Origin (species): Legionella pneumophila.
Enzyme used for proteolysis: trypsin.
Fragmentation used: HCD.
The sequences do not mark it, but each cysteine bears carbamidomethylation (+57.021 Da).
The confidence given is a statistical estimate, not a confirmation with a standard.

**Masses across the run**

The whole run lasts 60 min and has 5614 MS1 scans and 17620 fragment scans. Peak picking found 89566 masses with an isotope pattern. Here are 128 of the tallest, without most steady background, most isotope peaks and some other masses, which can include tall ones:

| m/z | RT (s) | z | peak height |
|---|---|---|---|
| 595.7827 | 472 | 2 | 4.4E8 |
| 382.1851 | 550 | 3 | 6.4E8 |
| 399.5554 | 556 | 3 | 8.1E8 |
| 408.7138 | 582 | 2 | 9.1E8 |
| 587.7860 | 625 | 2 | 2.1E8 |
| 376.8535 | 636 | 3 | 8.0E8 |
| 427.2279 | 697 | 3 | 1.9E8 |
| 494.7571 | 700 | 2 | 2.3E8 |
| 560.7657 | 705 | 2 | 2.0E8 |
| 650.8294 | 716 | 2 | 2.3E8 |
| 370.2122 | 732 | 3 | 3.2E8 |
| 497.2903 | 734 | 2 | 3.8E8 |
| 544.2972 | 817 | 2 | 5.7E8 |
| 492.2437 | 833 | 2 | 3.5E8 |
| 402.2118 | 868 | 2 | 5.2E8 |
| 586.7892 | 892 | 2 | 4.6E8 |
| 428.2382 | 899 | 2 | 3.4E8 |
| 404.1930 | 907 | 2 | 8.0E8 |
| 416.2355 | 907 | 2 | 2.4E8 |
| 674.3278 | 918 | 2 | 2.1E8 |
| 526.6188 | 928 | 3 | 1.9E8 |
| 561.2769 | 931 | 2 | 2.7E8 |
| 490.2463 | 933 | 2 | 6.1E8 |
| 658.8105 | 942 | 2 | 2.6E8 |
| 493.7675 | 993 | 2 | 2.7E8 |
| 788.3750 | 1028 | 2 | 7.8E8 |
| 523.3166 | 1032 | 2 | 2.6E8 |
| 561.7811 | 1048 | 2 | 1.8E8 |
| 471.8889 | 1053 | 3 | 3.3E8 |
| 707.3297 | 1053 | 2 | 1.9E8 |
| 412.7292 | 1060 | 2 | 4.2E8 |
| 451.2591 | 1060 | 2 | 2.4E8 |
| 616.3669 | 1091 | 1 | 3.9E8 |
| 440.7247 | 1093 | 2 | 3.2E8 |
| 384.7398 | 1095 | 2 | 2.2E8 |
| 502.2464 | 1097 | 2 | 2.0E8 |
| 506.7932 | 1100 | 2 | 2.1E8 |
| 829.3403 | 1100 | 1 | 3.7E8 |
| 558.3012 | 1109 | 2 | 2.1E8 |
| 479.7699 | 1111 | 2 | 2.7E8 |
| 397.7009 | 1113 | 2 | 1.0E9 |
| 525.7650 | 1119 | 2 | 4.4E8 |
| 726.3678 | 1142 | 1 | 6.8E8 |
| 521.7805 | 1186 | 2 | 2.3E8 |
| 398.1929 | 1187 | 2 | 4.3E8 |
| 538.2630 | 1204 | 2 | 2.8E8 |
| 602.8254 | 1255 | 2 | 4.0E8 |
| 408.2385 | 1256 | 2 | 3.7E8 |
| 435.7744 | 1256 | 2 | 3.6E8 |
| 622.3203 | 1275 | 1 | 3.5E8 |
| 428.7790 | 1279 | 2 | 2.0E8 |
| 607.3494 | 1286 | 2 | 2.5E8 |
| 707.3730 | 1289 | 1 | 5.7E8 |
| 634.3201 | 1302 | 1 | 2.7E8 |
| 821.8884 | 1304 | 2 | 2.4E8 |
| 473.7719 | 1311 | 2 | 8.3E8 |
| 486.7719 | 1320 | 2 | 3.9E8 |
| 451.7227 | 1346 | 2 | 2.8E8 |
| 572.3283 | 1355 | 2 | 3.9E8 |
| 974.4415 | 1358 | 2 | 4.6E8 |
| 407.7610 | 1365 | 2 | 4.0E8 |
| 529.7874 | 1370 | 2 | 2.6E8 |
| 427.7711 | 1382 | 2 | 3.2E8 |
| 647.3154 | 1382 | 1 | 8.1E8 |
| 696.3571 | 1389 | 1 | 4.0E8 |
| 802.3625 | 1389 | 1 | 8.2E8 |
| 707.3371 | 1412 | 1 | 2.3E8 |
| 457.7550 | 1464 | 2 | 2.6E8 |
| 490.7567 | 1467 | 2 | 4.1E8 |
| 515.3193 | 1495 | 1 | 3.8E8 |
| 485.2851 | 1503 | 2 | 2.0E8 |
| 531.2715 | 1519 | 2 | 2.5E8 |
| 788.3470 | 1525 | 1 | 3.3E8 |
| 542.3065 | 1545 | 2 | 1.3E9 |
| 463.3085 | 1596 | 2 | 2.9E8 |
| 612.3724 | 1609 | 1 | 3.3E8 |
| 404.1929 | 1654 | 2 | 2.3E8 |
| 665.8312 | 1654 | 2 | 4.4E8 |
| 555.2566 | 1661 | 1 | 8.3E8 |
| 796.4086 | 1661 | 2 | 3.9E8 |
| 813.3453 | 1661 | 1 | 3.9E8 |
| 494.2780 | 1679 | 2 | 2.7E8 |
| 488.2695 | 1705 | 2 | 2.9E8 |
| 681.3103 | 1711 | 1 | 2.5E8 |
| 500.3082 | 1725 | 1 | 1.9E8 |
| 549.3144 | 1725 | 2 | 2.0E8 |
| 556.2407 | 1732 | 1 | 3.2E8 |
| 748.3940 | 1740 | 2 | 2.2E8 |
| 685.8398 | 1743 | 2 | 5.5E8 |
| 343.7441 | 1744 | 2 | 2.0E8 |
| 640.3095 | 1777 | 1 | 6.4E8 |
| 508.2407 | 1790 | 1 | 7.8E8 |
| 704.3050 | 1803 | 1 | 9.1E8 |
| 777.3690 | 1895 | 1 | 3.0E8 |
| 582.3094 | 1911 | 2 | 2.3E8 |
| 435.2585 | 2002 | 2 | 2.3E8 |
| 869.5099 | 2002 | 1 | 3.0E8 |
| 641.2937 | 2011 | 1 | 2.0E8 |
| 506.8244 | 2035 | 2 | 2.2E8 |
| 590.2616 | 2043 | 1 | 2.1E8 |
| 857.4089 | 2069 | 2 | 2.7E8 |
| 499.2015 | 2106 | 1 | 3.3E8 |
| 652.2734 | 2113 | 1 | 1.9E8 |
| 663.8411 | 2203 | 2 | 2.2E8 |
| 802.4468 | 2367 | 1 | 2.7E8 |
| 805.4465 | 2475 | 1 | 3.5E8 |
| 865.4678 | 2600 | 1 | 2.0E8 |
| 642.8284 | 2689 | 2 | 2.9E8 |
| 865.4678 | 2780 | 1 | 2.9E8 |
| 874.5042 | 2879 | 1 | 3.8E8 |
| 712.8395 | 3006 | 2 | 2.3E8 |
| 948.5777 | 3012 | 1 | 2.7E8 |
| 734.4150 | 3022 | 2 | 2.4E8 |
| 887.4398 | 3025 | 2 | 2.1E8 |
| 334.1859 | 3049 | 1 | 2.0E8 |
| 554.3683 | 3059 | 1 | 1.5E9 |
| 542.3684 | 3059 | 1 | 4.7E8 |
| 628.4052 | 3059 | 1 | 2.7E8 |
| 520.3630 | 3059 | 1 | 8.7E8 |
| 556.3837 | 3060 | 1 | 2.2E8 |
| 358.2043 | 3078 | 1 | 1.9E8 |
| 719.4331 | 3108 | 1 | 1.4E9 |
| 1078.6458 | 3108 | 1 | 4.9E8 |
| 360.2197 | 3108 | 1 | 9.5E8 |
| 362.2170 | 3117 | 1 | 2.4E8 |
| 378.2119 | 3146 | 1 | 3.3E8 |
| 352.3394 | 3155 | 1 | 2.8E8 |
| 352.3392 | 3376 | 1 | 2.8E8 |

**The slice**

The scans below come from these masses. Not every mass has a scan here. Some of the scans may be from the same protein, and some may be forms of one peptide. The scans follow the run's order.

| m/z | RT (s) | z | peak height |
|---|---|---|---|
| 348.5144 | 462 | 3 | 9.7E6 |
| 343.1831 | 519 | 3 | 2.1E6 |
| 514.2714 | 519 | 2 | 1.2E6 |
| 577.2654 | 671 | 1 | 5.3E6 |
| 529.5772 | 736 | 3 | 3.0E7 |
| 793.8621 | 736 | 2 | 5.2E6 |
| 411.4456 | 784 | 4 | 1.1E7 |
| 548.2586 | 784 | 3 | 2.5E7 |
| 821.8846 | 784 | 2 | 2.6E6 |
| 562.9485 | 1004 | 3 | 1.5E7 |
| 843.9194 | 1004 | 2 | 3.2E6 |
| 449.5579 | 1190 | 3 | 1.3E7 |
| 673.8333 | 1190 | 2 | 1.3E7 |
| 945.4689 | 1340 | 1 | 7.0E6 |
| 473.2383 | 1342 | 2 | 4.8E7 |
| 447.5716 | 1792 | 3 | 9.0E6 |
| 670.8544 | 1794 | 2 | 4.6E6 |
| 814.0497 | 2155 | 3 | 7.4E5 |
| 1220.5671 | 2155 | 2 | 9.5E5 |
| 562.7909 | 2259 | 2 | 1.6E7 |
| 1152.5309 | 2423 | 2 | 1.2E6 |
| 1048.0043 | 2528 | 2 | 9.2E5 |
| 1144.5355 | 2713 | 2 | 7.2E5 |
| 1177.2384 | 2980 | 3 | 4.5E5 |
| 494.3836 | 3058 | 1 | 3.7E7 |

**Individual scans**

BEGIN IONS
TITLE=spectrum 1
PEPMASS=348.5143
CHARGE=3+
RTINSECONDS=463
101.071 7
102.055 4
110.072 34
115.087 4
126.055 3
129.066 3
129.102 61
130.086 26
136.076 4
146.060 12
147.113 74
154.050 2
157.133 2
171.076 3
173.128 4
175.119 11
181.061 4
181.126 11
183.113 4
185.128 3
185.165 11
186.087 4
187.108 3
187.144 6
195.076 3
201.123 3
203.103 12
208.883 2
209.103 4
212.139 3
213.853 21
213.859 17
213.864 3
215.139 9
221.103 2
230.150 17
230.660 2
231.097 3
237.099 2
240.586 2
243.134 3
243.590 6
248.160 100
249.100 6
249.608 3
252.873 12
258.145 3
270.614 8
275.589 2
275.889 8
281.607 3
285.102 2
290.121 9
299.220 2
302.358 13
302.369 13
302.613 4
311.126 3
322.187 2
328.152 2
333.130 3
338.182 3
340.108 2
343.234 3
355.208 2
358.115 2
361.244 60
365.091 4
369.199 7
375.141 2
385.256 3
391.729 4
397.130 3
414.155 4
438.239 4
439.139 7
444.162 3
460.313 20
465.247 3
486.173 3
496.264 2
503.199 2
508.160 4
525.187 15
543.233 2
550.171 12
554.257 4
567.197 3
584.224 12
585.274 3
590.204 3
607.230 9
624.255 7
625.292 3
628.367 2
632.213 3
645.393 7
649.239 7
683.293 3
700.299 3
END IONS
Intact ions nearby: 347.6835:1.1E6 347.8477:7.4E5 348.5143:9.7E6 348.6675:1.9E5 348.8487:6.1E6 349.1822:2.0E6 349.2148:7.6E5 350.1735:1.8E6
Fragment ions:
147.113,y(1)
248.160,y(2)
361.244,y(3)
181.126,y(3)++
460.313,y(4)
230.660,y(4)++
645.393,y(6)
391.729,y(7)++
465.247,y(8)++
584.224,b(5)
683.293,b(6)
129.102,y(1)-H2O
130.086,y(1)-NH3
230.150,y(2)-H2O
343.234,y(3)-H2O
628.367,y(6)-NH3
439.139,b(4)-NH3
567.197,b(5)-NH3
186.087,internal-GQ
187.144,internal-IT-CO
215.139,internal-IT
285.102,internal-M(ox)H
101.071,imm Q
110.072,imm H
Interpretation: NM(ox)HGQVITK
Confidence: 99%

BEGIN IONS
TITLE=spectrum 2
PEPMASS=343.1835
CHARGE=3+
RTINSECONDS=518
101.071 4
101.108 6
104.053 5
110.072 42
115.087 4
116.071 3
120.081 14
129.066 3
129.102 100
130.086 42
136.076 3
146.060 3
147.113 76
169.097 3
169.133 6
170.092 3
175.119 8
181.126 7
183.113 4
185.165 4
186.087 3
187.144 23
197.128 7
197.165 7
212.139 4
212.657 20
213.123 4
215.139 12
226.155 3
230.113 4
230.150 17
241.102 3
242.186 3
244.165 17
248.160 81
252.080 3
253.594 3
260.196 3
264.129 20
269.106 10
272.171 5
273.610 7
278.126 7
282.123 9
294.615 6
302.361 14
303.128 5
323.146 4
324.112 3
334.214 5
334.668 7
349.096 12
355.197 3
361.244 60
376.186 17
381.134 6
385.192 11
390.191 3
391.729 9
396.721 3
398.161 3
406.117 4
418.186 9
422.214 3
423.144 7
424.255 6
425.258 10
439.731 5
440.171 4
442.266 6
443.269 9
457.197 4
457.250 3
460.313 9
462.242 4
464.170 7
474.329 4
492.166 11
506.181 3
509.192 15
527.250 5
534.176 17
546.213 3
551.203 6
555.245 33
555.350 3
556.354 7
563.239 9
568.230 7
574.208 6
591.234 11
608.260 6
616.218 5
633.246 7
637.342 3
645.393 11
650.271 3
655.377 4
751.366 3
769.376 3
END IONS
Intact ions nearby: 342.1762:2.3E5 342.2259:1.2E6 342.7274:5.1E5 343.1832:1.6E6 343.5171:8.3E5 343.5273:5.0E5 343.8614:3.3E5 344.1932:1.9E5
Against scan 1, the neutral mass is about 15.99 Da lighter. The peaks in common include scan 1's y(1), y(2), y(3), y(3)++, y(4), y(6) and y(7)++. Shifted by that mass, divided by the ion's charge: scan 1's b(5) to 568.230, y(8)++ to 457.250.
Fragment ions:
147.113,y(1)
248.160,y(2)
361.244,y(3)
181.126,y(3)++
460.313,y(4)
645.393,y(6)
391.729,y(7)++
457.250,y(8)++
440.171,b(4)
568.230,b(5)
129.102,y(1)-H2O
130.086,y(1)-NH3
230.150,y(2)-H2O
116.071,y(2)-NH3++
423.144,b(4)-NH3
551.203,b(5)-NH3
650.271,b(6)-NH3
323.146,internal-HGQ
422.214,internal-HGQV
442.266,internal-QVIT
101.071,imm Q
101.108,imm K
104.053,imm M
110.072,imm H
Interpretation: NMHGQVITK
Confidence: 99%

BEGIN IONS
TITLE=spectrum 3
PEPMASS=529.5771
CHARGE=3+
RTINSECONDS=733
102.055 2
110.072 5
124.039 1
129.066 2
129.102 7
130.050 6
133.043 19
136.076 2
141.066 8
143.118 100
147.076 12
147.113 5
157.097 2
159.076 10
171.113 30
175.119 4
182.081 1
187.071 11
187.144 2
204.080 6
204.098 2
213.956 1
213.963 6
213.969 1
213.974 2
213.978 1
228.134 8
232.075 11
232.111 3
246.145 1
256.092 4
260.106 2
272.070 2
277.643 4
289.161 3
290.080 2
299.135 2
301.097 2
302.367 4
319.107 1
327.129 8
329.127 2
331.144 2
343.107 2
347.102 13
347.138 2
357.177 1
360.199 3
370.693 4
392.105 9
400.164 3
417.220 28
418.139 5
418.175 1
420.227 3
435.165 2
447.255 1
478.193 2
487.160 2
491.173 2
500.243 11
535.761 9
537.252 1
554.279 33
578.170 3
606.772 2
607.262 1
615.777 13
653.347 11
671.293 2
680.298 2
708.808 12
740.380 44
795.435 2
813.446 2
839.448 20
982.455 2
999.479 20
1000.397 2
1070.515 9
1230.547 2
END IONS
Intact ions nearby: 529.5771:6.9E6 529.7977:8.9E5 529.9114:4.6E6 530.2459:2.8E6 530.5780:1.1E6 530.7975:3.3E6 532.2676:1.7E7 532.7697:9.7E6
Fragment ions:
175.119,y(1)
289.161,y(2)
360.199,y(3)
417.220,y(4)
554.279,y(5)
277.643,y(5)++
653.347,y(6)
740.380,y(7)
370.693,y(7)++
839.448,y(8)
420.227,y(8)++
999.479,y(9)
500.243,y(9)++
1070.515,y(10)
535.761,y(10)++
1230.547,y(11)
615.777,y(11)++
680.298,y(12)++
708.808,y(13)++
171.113,b(2)
228.134,b(3)
357.177,b(4)
537.252,y(5)-NH3
982.455,y(9)-NH3
606.772,y(11)-H2O++
607.262,y(11)-NH3++
671.293,y(12)-H2O++
143.118,a(2)
129.066,internal-GA
129.102,internal-VG-CO
157.097,internal-VG
159.076,internal-GE-CO
187.071,internal-GE
204.080,internal-CA-CO
232.075,internal-CA
232.111,internal-CV-CO
260.106,internal-CV
272.070,internal-EC-H2O
290.080,internal-EC
329.127,internal-CVS-H2O
331.144,internal-ACV
347.102,internal-GEC
347.138,internal-CVS
392.105,internal-CAC
418.139,internal-GECA
418.175,internal-ACVS
491.173,internal-CACV
102.055,imm E
110.072,imm H
133.043,imm C(cam)
Interpretation: AVGECACVSVHGANR
Confidence: 99%

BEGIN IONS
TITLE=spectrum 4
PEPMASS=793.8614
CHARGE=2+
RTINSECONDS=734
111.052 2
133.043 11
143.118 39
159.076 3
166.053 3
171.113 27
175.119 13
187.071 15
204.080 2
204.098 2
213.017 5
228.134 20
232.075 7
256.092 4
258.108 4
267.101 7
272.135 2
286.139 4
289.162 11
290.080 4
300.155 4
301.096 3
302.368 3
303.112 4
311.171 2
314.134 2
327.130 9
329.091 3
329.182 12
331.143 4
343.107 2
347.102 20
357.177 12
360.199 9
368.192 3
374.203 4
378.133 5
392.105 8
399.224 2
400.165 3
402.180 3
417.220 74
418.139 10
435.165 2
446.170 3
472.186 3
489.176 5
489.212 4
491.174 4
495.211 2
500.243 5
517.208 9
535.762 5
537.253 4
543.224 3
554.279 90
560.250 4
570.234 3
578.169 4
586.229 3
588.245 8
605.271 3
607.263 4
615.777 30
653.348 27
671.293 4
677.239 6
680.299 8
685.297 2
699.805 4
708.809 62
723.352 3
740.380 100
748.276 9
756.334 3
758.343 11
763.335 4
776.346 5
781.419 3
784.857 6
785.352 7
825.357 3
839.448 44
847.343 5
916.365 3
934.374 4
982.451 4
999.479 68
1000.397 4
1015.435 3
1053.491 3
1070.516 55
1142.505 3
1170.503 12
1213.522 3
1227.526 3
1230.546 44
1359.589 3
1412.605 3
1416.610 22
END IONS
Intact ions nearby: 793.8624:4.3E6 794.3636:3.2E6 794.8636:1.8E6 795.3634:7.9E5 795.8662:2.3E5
The same neutral mass as scan 3, at another charge and at about the same time. The peaks in common include that scan's y(9), y(9)++, y(10), y(10)++, y(11), y(11)++, y(12)++ and y(13)++.
Fragment ions:
175.119,y(1)
289.162,y(2)
360.199,y(3)
417.220,y(4)
554.279,y(5)
653.348,y(6)
740.380,y(7)
839.448,y(8)
999.479,y(9)
500.243,y(9)++
1070.516,y(10)
535.762,y(10)++
1230.546,y(11)
615.777,y(11)++
1359.589,y(12)
680.299,y(12)++
1416.610,y(13)
708.809,y(13)++
758.343,y(14)++
171.113,b(2)
228.134,b(3)
357.177,b(4)
517.208,b(5)
588.245,b(6)
748.276,b(7)
847.343,b(8)
934.374,b(9)
1170.503,b(11)
1227.526,b(12)
1412.605,b(14)
272.135,y(2)-NH3
537.253,y(5)-NH3
723.352,y(7)-NH3
982.451,y(9)-NH3
1053.491,y(10)-NH3
1213.522,y(11)-NH3
607.263,y(11)-NH3++
671.293,y(12)-H2O++
699.805,y(13)-H2O++
570.234,b(6)-H2O
916.365,b(9)-H2O
1015.435,b(10)-H2O
143.118,a(2)
329.182,a(4)
489.212,a(5)
560.250,a(6)
1142.505,a(11)
784.857,precursor-H2O++
785.352,precursor-NH3++
159.076,internal-GE-CO
187.071,internal-GE
204.080,internal-CA-CO
232.075,internal-CA
286.139,internal-VGE
290.080,internal-EC
329.091,internal-GEC-H2O
331.143,internal-ACV
347.102,internal-GEC
392.105,internal-CAC
418.139,internal-GECA
446.170,internal-VGEC
491.174,internal-CACV
133.043,imm C(cam)
Interpretation: AVGECACVSVHGANR
Confidence: 99%

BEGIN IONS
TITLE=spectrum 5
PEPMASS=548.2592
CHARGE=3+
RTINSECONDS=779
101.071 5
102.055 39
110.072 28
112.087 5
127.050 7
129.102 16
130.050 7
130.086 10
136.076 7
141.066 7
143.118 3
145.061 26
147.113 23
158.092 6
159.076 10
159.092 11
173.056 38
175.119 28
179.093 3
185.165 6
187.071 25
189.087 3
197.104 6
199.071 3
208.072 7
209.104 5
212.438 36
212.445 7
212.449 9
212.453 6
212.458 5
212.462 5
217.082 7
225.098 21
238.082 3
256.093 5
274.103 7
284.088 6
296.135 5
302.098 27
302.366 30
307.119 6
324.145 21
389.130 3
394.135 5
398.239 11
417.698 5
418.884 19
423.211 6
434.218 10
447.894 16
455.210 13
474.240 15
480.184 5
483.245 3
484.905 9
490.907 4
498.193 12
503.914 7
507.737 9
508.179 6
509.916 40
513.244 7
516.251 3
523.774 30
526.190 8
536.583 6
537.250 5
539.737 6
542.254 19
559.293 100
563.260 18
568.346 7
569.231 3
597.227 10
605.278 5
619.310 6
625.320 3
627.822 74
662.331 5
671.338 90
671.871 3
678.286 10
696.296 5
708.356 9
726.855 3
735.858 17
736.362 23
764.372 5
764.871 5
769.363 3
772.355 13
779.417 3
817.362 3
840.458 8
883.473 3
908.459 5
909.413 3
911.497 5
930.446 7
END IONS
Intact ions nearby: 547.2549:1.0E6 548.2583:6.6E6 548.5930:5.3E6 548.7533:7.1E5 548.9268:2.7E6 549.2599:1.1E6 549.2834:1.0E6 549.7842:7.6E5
Fragment ions:
175.119,y(1)
434.218,y(3)
563.260,y(4)
678.286,y(5)
417.698,y(6)++
474.240,y(7)++
523.774,y(8)++
559.293,y(9)++
627.822,y(10)++
671.338,y(11)++
447.894,y(11)+++
735.858,y(12)++
490.907,y(12)+++
764.372,y(13)++
509.916,y(13)+++
173.056,b(2)
302.098,b(3)
389.130,b(4)
526.190,b(5)
597.227,b(6)
696.296,b(7)
483.245,b(9)++
605.278,b(11)++
158.092,y(1)-NH3
817.362,y(6)-NH3
930.446,y(7)-NH3
619.310,y(10)-NH3++
662.331,y(11)-H2O++
726.855,y(12)-H2O++
284.088,b(3)-H2O
508.179,b(5)-H2O
145.061,a(2)
274.103,a(3)
498.193,a(5)
569.231,a(6)
542.254,precursor-H2O+++
159.076,internal-GE-CO
187.071,internal-GE
189.087,internal-ES-CO
197.104,internal-SH-CO
199.071,internal-ES-H2O
209.104,internal-HA
217.082,internal-ES
225.098,internal-SH
296.135,internal-SHA
101.071,imm Q
102.055,imm E
110.072,imm H
112.087,imm R-NH3
736.362,y(12)++ iso1
764.871,y(13)++ iso1
Interpretation: DGESHAVIRDEMQR
Confidence: 99%

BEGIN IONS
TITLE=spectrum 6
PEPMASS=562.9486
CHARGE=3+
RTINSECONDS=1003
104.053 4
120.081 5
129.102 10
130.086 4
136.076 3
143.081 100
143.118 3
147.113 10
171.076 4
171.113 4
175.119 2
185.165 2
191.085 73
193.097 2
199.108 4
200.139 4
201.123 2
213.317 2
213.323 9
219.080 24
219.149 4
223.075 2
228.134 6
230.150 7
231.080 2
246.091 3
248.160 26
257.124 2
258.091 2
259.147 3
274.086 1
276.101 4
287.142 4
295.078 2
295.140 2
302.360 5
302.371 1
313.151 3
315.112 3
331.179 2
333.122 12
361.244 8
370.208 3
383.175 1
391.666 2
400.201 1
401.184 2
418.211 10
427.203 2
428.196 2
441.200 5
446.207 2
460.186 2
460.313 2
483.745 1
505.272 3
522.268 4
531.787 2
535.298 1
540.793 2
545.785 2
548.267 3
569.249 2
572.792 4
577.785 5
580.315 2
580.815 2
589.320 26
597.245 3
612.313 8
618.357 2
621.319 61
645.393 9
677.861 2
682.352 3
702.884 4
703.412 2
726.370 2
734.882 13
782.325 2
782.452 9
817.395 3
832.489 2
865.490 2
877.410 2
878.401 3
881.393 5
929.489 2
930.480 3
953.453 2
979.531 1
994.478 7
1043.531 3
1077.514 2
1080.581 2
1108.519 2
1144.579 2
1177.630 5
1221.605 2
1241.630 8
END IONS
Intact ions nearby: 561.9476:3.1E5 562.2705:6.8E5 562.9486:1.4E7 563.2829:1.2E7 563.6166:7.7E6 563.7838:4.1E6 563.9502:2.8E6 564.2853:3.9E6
Against scan 1, this peptide measures about 643.30 Da heavier. Recurring here: that scan's y(1), y(2), y(3), y(4) and y(6).
Fragment ions:
147.113,y(1)
248.160,y(2)
361.244,y(3)
460.313,y(4)
645.393,y(6)
782.452,y(7)
929.489,y(8)
1043.531,y(9)
522.268,y(9)++
1144.579,y(10)
572.792,y(10)++
1241.630,y(11)
621.319,y(11)++
677.861,y(12)++
734.882,y(14)++
219.080,b(2)
276.101,b(3)
333.122,b(4)
446.207,b(5)
129.102,y(1)-H2O
130.086,y(1)-NH3
230.150,y(2)-H2O
865.490,y(8)-CH4SO
979.531,y(9)-CH4SO
1080.581,y(10)-CH4SO
540.793,y(10)-CH4SO++
1177.630,y(11)-CH4SO
589.320,y(11)-CH4SO++
612.313,y(11)-H2O++
702.884,y(14)-CH4SO++
726.370,y(14)-NH3++
258.091,b(3)-H2O
315.112,b(4)-H2O
428.196,b(5)-H2O
191.085,a(2)
418.211,a(5)
143.118,internal-GI-CO
171.113,internal-GI
199.108,internal-PT
200.139,internal-QV-CO
228.134,internal-QV
246.091,internal-MGG
295.140,internal-PTN-H2O
313.151,internal-PTN
460.186,internal-PTNM(ox)
597.245,internal-PTNM(ox)H
104.053,imm M
Interpretation: SMGGIPTNM(ox)HGQVITK
Confidence: 99%

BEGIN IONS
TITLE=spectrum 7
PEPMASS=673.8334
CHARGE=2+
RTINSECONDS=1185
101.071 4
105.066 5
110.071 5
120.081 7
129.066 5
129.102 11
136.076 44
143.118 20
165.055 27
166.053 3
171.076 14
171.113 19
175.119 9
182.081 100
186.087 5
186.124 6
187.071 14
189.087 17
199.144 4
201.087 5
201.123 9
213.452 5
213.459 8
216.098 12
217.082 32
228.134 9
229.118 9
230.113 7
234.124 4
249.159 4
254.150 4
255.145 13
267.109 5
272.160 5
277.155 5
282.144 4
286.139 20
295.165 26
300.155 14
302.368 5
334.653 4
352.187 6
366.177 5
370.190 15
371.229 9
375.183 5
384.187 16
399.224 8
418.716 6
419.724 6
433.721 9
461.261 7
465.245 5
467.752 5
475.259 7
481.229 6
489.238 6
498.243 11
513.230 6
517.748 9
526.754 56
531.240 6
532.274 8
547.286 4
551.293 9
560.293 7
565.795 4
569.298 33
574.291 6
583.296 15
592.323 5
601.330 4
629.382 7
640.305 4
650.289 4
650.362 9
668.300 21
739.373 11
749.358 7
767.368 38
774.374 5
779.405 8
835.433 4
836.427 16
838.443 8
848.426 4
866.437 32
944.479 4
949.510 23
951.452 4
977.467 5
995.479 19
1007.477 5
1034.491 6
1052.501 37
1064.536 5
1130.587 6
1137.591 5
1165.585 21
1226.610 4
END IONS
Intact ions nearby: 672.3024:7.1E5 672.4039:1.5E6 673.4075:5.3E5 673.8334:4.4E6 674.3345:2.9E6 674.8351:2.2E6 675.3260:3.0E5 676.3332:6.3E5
Fragment ions:
182.081,y(1)
295.165,y(2)
352.187,y(3)
481.229,y(4)
1130.587,y(10)
565.795,y(10)++
217.082,b(2)
531.240,b(5)
668.300,b(6)
334.653,b(6)++
767.368,b(7)
384.187,b(7)++
866.437,b(8)
433.721,b(8)++
995.479,b(9)
498.243,b(9)++
1052.501,b(10)
526.754,b(10)++
1165.585,b(11)
583.296,b(11)++
277.155,y(2)-H2O
513.230,b(5)-H2O
650.289,b(6)-H2O
749.358,b(7)-H2O
375.183,b(7)-H2O++
848.426,b(8)-H2O
977.467,b(9)-H2O
489.238,b(9)-H2O++
1034.491,b(10)-H2O
517.748,b(10)-H2O++
574.291,b(11)-H2O++
189.087,a(2)
640.305,a(6)
739.373,a(7)
838.443,a(8)
1137.591,a(11)
143.118,internal-GL-CO
171.113,internal-GL
186.124,internal-GK
187.071,internal-EG
199.144,internal-VV
201.123,internal-VE-CO
229.118,internal-VE
267.109,internal-EH
282.144,internal-EGL-H2O
286.139,internal-VEG
300.155,internal-EGL
366.177,internal-EHV
399.224,internal-VEGL
465.245,internal-EHVV
110.071,imm H
136.076,imm Y
Interpretation: TDGKEHVVEGLY
Confidence: 99%

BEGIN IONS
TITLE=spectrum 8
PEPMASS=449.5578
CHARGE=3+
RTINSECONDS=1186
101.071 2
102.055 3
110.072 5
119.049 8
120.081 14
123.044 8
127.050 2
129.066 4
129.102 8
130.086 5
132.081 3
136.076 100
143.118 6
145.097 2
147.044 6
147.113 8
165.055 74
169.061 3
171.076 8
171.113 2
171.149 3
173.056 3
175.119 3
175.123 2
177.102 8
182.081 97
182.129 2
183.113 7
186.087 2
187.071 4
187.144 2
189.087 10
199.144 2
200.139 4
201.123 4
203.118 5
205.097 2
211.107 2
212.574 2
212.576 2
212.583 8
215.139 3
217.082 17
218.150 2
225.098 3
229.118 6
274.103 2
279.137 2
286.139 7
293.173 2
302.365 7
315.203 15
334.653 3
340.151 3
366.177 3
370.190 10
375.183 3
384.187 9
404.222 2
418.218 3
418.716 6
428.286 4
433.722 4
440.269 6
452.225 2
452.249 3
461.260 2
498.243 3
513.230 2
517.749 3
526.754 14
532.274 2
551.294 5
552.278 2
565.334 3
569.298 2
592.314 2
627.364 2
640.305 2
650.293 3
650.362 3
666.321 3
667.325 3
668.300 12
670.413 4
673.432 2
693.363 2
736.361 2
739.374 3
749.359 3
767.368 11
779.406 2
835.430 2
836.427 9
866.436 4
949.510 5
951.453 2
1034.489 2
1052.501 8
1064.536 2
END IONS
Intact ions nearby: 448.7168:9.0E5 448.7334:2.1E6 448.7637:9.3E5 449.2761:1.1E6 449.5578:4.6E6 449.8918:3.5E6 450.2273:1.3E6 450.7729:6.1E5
Same neutral mass as scan 7, in a different charge state and at about the same time. Shared peaks include scan 7's b(7), b(7)++, b(8), b(8)++, b(9)++, b(10), b(10)++ and y(1).
Fragment ions:
182.081,y(1)
217.082,b(2)
274.103,b(3)
668.300,b(6)
334.653,b(6)++
767.368,b(7)
384.187,b(7)++
866.436,b(8)
433.722,b(8)++
498.243,b(9)++
1052.501,b(10)
526.754,b(10)++
513.230,b(5)-H2O
650.293,b(6)-H2O
749.359,b(7)-H2O
375.183,b(7)-H2O++
1034.489,b(10)-H2O
517.749,b(10)-H2O++
189.087,a(2)
640.305,a(6)
739.374,a(7)
143.118,internal-GL-CO
169.061,internal-EG-H2O
171.113,internal-GL
171.149,internal-VV-CO
173.056,internal-DG
187.071,internal-EG
199.144,internal-VV
201.123,internal-VE-CO
211.107,internal-VE-H2O
229.118,internal-VE
286.139,internal-VEG
366.177,internal-EHV
452.225,internal-GKEH
102.055,imm E
110.072,imm H
136.076,imm Y
Interpretation: TDGKEHVVEGLY
Confidence: 99%

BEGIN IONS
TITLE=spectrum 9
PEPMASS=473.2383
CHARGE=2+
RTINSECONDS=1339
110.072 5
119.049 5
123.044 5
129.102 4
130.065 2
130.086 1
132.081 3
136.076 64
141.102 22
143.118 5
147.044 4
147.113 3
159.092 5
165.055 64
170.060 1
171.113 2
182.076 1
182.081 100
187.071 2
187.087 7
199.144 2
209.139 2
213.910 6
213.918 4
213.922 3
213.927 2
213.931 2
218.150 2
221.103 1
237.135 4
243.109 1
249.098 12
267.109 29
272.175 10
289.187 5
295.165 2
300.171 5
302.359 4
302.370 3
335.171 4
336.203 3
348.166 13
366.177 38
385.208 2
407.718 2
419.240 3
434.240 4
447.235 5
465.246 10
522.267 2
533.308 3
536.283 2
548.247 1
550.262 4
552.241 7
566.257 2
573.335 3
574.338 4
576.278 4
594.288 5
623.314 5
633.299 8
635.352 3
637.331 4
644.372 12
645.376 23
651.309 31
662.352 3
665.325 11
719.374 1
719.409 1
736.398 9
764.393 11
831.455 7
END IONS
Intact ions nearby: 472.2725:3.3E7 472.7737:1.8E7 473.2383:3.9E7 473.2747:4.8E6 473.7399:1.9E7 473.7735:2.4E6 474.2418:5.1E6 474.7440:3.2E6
Against scan 8, this peptide measures about 401.19 Da lighter. The peaks in common include scan 8's y(1). Shifted by that mass: that scan's b(6) to 267.109 (b(2) here), b(7) to 366.177 (b(3) here), b(8) to 465.246 (b(4) here), b(10) to 651.309 (b(6) here).
Fragment ions:
182.081,y(1)
295.165,y(2)
267.109,b(2)
366.177,b(3)
465.246,b(4)
594.288,b(5)
651.309,b(6)
764.393,b(7)
249.098,b(2)-H2O
348.166,b(3)-H2O
447.235,b(4)-H2O
576.278,b(5)-H2O
633.299,b(6)-H2O
623.314,a(6)
736.398,a(7)
143.118,internal-GL-CO
171.113,internal-GL
187.071,internal-EG
199.144,internal-VV
209.139,internal-HV-CO
237.135,internal-HV
336.203,internal-HVV
385.208,internal-VVEG
110.072,imm H
136.076,imm Y
Interpretation: EHVVEGLY
Confidence: 99%

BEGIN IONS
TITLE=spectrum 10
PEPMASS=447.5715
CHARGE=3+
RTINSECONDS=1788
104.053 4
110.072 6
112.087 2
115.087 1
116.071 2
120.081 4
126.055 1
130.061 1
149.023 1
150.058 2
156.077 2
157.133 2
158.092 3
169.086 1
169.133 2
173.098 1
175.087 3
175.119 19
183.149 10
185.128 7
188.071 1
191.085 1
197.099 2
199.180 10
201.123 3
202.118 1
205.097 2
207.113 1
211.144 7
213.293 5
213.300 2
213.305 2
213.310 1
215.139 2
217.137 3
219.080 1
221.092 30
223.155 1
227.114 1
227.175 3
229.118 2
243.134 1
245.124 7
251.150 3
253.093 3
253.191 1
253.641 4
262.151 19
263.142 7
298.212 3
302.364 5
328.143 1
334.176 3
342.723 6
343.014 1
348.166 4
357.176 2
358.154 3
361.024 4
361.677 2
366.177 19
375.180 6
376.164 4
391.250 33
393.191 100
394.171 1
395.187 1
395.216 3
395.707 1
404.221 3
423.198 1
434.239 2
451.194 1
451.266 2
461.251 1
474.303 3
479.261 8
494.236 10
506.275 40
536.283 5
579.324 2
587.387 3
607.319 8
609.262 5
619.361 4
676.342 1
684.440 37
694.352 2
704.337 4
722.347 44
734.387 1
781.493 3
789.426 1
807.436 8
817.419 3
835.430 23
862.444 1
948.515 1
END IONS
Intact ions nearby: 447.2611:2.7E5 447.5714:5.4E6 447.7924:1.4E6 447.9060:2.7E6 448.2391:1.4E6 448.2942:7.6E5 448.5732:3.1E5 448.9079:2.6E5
Fragment ions:
175.119,y(1)
262.151,y(2)
393.191,y(3)
197.099,y(3)++
506.275,y(4)
253.641,y(4)++
619.361,y(5)
734.387,y(6)
862.444,y(8)
229.118,b(2)
366.177,b(3)
479.261,b(4)
536.283,b(5)
607.319,b(6)
722.347,b(7)
361.677,b(7)++
835.430,b(8)
948.515,b(9)
158.092,y(1)-NH3
245.124,y(2)-NH3
375.180,y(3)-H2O
376.164,y(3)-NH3
348.166,b(3)-H2O
461.251,b(4)-H2O
704.337,b(7)-H2O
817.419,b(8)-H2O
201.123,a(2)
451.266,a(4)
579.324,a(6)
694.352,a(7)
807.436,a(8)
191.085,internal-MS-CO
199.180,internal-LI-CO
219.080,internal-MS
223.155,internal-HL-CO
227.175,internal-LI
251.150,internal-HL
253.093,internal-DH
357.176,internal-LGAD
423.198,internal-DHLG
104.053,imm M
110.072,imm H
112.087,imm R-NH3
Interpretation: LDHLGADLIMSR
Confidence: 99%

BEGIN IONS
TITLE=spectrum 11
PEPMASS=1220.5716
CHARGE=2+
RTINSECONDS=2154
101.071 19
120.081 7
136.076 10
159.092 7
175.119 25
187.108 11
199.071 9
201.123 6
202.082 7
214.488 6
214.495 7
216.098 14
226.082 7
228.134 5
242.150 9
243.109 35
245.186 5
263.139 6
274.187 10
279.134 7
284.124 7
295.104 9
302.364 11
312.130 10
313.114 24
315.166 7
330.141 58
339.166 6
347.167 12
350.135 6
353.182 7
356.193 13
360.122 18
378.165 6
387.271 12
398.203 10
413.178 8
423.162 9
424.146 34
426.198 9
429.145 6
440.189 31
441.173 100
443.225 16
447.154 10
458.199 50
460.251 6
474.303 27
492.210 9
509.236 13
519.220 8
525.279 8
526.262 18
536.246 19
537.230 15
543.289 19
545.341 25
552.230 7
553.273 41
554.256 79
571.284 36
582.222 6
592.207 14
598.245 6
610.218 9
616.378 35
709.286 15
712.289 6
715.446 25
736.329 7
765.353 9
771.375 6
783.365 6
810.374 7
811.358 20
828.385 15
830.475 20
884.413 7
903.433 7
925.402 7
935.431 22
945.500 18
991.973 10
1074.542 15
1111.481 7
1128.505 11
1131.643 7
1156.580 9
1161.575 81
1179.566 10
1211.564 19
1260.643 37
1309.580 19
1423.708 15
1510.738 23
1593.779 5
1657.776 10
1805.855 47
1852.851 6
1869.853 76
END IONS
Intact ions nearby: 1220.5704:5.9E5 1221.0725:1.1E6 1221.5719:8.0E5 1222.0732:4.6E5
Fragment ions:
175.119,y(1)
274.187,y(2)
387.271,y(3)
474.303,y(4)
545.341,y(5)
616.378,y(6)
715.446,y(7)
830.475,y(8)
945.500,y(9)
1074.542,y(10)
1161.575,y(11)
1260.643,y(12)
1423.708,y(13)
1510.738,y(14)
1657.776,y(15)
1869.853,y(17)
935.431,y(17)++
991.973,y(18)++
216.098,b(2)
330.141,b(3)
458.199,b(4)
571.284,b(5)
783.365,b(7)
1593.779,y(15)-CH4SO
1805.855,y(17)-CH4SO
903.433,y(17)-CH4SO++
199.071,b(2)-NH3
312.130,b(3)-H2O
313.114,b(3)-NH3
440.189,b(4)-H2O
441.173,b(4)-NH3
553.273,b(5)-H2O
554.256,b(5)-NH3
765.353,b(7)-H2O
101.071,a(1)
543.289,a(5)
1211.564,precursor-H2O++
187.108,internal-VS
201.123,internal-SL
202.082,internal-SN
242.150,internal-QL
243.109,internal-NQ
263.139,internal-YV
356.193,internal-NQL
360.122,internal-PDM(ox)
443.225,internal-SNQL
447.154,internal-PDM(ox)S
610.218,internal-PDM(ox)SY
709.286,internal-PDM(ox)SYV
136.076,imm Y
Interpretation: QSNQLPDM(ox)SYVSEDDVAASLVR
Confidence: 99%

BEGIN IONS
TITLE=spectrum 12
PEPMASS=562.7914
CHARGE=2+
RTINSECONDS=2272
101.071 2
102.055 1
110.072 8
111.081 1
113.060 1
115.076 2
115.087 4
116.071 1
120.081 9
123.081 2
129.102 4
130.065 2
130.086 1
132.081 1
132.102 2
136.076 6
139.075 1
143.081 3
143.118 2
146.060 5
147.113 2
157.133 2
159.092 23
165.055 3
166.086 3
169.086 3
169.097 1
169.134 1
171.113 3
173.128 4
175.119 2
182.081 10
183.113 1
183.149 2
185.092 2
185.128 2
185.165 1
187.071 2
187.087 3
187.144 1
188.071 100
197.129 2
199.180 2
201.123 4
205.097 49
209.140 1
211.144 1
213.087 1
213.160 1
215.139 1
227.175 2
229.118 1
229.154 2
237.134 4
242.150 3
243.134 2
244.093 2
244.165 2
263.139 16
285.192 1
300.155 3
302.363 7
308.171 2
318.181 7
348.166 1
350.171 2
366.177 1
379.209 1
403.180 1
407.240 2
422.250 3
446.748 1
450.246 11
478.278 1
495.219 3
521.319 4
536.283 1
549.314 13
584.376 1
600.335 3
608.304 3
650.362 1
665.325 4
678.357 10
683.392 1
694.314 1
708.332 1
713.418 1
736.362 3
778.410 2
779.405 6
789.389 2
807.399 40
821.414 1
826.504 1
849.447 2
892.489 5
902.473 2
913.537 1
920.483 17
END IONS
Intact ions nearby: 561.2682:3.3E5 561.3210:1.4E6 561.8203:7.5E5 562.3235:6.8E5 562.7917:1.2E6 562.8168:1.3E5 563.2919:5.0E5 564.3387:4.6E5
Fragment ions:
205.097,y(1)
318.181,y(2)
143.081,b(2)
450.246,b(5)
549.314,b(6)
678.357,b(7)
807.399,b(8)
920.483,b(9)
187.087,y(1)-H2O
789.389,b(8)-H2O
902.473,b(9)-H2O
115.087,a(2)
422.250,a(5)
521.319,a(6)
650.362,a(7)
779.405,a(8)
892.489,a(9)
242.150,internal-AGI
308.171,internal-GIH
348.166,internal-HVE-H2O
366.177,internal-HVE
379.209,internal-AGIH
407.240,internal-GIHV
495.219,internal-HVEE
102.055,imm E
110.072,imm H
159.092,imm W
Interpretation: AAGIHVEELW
Confidence: 99%

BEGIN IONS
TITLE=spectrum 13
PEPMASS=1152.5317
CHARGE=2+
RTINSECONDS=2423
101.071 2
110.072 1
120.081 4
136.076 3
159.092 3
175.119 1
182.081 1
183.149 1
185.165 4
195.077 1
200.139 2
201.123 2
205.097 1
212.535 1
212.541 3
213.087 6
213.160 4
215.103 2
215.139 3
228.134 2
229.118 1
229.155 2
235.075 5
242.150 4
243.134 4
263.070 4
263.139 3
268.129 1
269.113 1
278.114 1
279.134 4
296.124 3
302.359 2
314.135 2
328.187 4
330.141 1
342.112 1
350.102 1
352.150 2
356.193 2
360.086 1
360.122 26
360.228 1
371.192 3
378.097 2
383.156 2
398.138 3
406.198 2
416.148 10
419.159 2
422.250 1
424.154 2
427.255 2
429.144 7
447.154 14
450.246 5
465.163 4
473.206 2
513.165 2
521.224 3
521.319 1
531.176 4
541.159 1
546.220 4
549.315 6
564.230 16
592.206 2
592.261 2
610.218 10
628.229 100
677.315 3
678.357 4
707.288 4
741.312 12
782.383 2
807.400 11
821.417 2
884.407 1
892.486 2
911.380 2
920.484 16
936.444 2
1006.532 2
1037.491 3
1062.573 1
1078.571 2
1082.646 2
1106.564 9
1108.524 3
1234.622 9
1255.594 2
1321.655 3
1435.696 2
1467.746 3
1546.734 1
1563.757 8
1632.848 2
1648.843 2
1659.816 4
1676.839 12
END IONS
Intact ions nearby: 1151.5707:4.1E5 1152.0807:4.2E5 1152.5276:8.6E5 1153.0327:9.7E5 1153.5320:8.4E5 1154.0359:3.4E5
Relative to scan 12, this peptide measures about 1179.48 Da heavier. Shared peaks include that scan's b(5), b(6), b(7), b(8) and b(9).
Fragment ions:
182.081,y(1)
269.113,y(2)
416.148,y(3)
531.176,y(4)
628.229,y(5)
741.312,y(6)
450.246,b(5)
549.315,b(6)
678.357,b(7)
807.400,b(8)
920.484,b(9)
1106.564,b(10)
1234.622,b(11)
1321.655,b(12)
1435.696,b(13)
1563.757,b(14)
782.383,b(14)++
1676.839,b(15)
352.150,y(3)-CH4SO
398.138,y(3)-H2O
513.165,y(4)-H2O
564.230,y(5)-CH4SO
610.218,y(5)-H2O
677.315,y(6)-CH4SO
1546.734,b(14)-NH3
1659.816,b(15)-NH3
936.444,b(17)-NH3++
422.250,a(5)
521.319,a(6)
892.486,a(9)
1078.571,a(10)
1648.843,a(15)
201.123,internal-VE-CO
213.087,internal-PD
215.139,internal-EL-CO
229.118,internal-VE
235.075,internal-M(ox)S
242.150,internal-QL
243.134,internal-EL
263.070,internal-DM(ox)
330.141,internal-QSN
350.102,internal-DM(ox)S
356.193,internal-NQL
360.122,internal-PDM(ox)
447.154,internal-PDM(ox)S
473.206,internal-LPDM(ox)
101.071,imm Q
110.072,imm H
136.076,imm Y
159.092,imm W
Interpretation: AAGIHVEELWQSNQLPDM(ox)SY
Confidence: 99%

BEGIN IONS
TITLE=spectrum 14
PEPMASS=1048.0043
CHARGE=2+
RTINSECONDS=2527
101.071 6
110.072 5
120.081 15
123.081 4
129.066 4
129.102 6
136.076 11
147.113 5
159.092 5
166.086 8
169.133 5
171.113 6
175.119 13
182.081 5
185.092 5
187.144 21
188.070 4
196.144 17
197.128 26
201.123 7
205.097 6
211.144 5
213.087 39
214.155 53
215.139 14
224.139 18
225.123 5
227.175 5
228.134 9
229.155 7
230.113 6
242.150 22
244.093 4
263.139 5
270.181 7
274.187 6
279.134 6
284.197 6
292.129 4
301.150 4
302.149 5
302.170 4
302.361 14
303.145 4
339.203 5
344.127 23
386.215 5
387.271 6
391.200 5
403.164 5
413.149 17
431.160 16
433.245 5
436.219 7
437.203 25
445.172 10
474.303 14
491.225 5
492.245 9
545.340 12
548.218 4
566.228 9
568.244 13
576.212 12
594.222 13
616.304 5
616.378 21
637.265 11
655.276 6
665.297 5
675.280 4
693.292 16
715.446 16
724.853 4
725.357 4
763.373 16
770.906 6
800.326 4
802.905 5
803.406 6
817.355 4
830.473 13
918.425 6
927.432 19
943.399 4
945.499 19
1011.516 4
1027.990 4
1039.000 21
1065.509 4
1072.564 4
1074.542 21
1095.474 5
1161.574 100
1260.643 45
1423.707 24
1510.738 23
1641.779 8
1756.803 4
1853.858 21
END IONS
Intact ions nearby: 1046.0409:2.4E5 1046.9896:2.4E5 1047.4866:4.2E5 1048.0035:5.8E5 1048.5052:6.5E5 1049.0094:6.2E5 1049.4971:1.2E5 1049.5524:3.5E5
Compared with scan 11, the neutral mass is about 345.13 Da lighter. Recurring here: that scan's y(7), y(8), y(9), y(10), y(11), y(12), y(13) and y(14).
Fragment ions:
175.119,y(1)
274.187,y(2)
387.271,y(3)
474.303,y(4)
545.340,y(5)
616.378,y(6)
715.446,y(7)
830.473,y(8)
945.499,y(9)
1074.542,y(10)
1161.574,y(11)
1260.643,y(12)
1423.707,y(13)
1510.738,y(14)
1641.779,y(15)
1756.803,y(16)
1853.858,y(17)
927.432,y(17)++
242.150,b(2)
339.203,b(3)
918.425,y(17)-H2O++
224.139,b(2)-H2O
225.123,b(2)-NH3
436.219,b(4)-H2O
437.203,b(4)-NH3
568.244,b(5)-NH3
655.276,b(6)-NH3
817.355,b(7)-H2O
101.071,a(1)
214.155,a(2)
1039.000,precursor-H2O++
171.113,internal-VA
185.092,internal-PD-CO
201.123,internal-SL
211.144,internal-LP
213.087,internal-PD
230.113,internal-AAS
263.139,internal-YV
344.127,internal-PDM
431.160,internal-PDMS
594.222,internal-PDMSY
693.292,internal-PDMSYV
136.076,imm Y
Interpretation: QLPDMSYVSEDDVAASLVR
Confidence: 99%

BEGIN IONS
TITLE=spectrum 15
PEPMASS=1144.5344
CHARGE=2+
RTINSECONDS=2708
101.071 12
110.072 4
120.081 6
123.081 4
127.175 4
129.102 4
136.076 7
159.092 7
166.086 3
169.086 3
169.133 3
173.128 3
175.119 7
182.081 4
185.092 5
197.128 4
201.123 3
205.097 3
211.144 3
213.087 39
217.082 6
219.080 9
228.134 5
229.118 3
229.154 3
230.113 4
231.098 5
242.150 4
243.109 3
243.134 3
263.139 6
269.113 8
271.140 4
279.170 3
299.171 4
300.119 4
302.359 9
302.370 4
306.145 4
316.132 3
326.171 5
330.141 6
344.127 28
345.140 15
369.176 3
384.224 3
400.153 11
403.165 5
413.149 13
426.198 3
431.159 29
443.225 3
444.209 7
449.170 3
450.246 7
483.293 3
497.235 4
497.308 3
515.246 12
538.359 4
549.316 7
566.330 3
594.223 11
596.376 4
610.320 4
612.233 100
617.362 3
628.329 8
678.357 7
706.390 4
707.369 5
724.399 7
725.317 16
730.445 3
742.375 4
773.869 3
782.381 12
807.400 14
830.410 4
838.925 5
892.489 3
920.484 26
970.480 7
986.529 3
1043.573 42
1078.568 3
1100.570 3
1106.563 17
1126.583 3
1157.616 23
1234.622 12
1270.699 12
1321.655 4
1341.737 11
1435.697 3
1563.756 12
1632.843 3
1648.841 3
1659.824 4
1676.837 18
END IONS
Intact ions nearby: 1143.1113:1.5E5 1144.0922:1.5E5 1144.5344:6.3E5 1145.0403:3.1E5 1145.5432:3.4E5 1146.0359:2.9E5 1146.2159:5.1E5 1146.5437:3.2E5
Against scan 13, the neutral mass is about 15.99 Da lighter. Recurring here: that scan's b(11), b(12), b(13), b(14), b(14)++, b(15), y(1) and y(2). Moved by the same mass: that scan's y(3) to 400.153, y(5) to 612.233, y(6) to 725.317.
Fragment ions:
182.081,y(1)
269.113,y(2)
400.153,y(3)
612.233,y(5)
725.317,y(6)
450.246,b(5)
549.316,b(6)
678.357,b(7)
807.400,b(8)
920.484,b(9)
1106.563,b(10)
1234.622,b(11)
1321.655,b(12)
1435.697,b(13)
1563.756,b(14)
782.381,b(14)++
1676.837,b(15)
838.925,b(15)++
594.223,y(5)-H2O
773.869,b(14)-NH3++
1659.824,b(15)-NH3
830.410,b(15)-NH3++
892.489,a(9)
1078.568,a(10)
1648.841,a(15)
242.150,internal-AGI
326.171,internal-LPD
330.141,internal-QSN
344.127,internal-PDM
431.159,internal-PDMS
443.225,internal-SNQL
101.071,imm Q
110.072,imm H
136.076,imm Y
159.092,imm W
Interpretation: AAGIHVEELWQSNQLPDMSY
Confidence: 99%

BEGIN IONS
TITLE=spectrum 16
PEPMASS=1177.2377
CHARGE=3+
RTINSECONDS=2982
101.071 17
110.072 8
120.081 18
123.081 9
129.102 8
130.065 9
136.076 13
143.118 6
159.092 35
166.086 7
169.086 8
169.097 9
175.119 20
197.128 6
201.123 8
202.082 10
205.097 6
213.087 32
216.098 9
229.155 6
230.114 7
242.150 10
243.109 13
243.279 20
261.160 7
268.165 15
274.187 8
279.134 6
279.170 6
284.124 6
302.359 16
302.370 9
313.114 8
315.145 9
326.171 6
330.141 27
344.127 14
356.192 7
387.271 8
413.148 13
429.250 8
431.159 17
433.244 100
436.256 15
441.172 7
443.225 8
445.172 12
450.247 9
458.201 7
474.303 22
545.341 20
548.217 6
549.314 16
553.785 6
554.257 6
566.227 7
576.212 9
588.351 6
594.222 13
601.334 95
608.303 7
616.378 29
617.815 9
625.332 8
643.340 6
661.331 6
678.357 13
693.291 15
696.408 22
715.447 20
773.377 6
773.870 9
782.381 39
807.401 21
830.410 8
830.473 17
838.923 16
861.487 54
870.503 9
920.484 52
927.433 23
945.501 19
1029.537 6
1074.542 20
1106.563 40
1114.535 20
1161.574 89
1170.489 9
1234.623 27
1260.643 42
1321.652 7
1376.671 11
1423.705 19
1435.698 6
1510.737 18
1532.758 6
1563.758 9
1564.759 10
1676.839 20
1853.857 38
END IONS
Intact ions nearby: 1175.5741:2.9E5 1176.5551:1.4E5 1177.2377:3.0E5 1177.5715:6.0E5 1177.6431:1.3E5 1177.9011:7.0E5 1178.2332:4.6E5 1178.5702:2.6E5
Compared with scan 15, the neutral mass is about 1241.64 Da heavier. Recurring here: scan 15's b(10), b(11), b(12), b(13), b(14), b(14)++, b(15) and b(15)++. Moved by the same mass: that scan's y(1) to 1423.705 (y(13) here), y(2) to 1510.737 (y(14) here), y(5) to 1853.857 (y(17) here).
Fragment ions:
175.119,y(1)
274.187,y(2)
387.271,y(3)
474.303,y(4)
545.341,y(5)
616.378,y(6)
715.447,y(7)
830.473,y(8)
945.501,y(9)
1074.542,y(10)
1161.574,y(11)
1260.643,y(12)
1423.705,y(13)
1510.737,y(14)
1853.857,y(17)
927.433,y(17)++
450.247,b(5)
549.314,b(6)
678.357,b(7)
807.401,b(8)
920.484,b(9)
1106.563,b(10)
553.785,b(10)++
1234.623,b(11)
617.815,b(11)++
1321.652,b(12)
661.331,b(12)++
1435.698,b(13)
1563.758,b(14)
782.381,b(14)++
1676.839,b(15)
838.923,b(15)++
773.377,b(14)-H2O++
773.870,b(14)-NH3++
830.410,b(15)-NH3++
201.123,internal-SL
202.082,internal-SN
213.087,internal-PD
216.098,internal-QS
230.114,internal-AAS
242.150,internal-QL
243.109,internal-NQ
315.145,internal-WQ
326.171,internal-LPD
330.141,internal-QSN
344.127,internal-PDM
356.192,internal-NQL
431.159,internal-PDMS
443.225,internal-SNQL
458.201,internal-QSNQ
594.222,internal-PDMSY
693.291,internal-PDMSYV
101.071,imm Q
110.072,imm H
136.076,imm Y
159.092,imm W
1564.759,b(14) iso1
Interpretation: AAGIHVEELWQSNQLPDMSYVSEDDVAASLVR
Confidence: 99%

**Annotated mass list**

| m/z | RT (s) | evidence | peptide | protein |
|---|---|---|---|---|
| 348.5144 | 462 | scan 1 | NM(ox)HGQVITK | sdhA |
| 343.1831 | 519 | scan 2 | NMHGQVITK | sdhA |
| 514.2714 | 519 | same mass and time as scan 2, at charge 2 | NMHGQVITK | sdhA |
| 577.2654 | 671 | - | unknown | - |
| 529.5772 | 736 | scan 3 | AVGECACVSVHGANR | sdhA |
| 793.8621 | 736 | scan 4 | AVGECACVSVHGANR | sdhA |
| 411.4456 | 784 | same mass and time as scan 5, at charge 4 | DGESHAVIRDEMQR | sdhA |
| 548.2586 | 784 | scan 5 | DGESHAVIRDEMQR | sdhA |
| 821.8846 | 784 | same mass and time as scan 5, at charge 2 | DGESHAVIRDEMQR | sdhA |
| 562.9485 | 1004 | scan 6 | SMGGIPTNM(ox)HGQVITK | sdhA |
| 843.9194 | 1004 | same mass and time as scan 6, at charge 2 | SMGGIPTNM(ox)HGQVITK | sdhA |
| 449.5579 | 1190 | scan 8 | TDGKEHVVEGLY | sdhA |
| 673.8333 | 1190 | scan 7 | TDGKEHVVEGLY | sdhA |
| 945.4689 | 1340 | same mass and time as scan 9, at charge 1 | EHVVEGLY | sdhA |
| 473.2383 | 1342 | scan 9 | EHVVEGLY | sdhA |
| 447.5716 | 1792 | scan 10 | LDHLGADLIMSR | sdhA |
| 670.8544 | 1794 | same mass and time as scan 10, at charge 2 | LDHLGADLIMSR | sdhA |
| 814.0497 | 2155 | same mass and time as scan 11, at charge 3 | QSNQLPDM(ox)SYVSEDDVAASLVR | sdhA |
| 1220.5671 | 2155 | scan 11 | QSNQLPDM(ox)SYVSEDDVAASLVR | sdhA |
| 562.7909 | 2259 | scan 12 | AAGIHVEELW | sdhA |
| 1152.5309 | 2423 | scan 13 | AAGIHVEELWQSNQLPDM(ox)SY | sdhA |
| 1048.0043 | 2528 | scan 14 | QLPDMSYVSEDDVAASLVR | sdhA |
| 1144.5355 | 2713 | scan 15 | AAGIHVEELWQSNQLPDMSY | sdhA |
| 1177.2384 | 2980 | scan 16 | AAGIHVEELWQSNQLPDMSYVSEDDVAASLVR | sdhA |
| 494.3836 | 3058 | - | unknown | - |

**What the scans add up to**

- Scans 1, 2, 3, 4, 5, 6, 7, 8, 9, 10, 11, 12, 13, 14, 15 and 16: 12 peptides of Succinate dehydrogenase flavoprotein subunit (sdhA, Q5ZY43). These scans cover residues 315-326, 356-398, 413-444 and 453-466 of its 589 residues.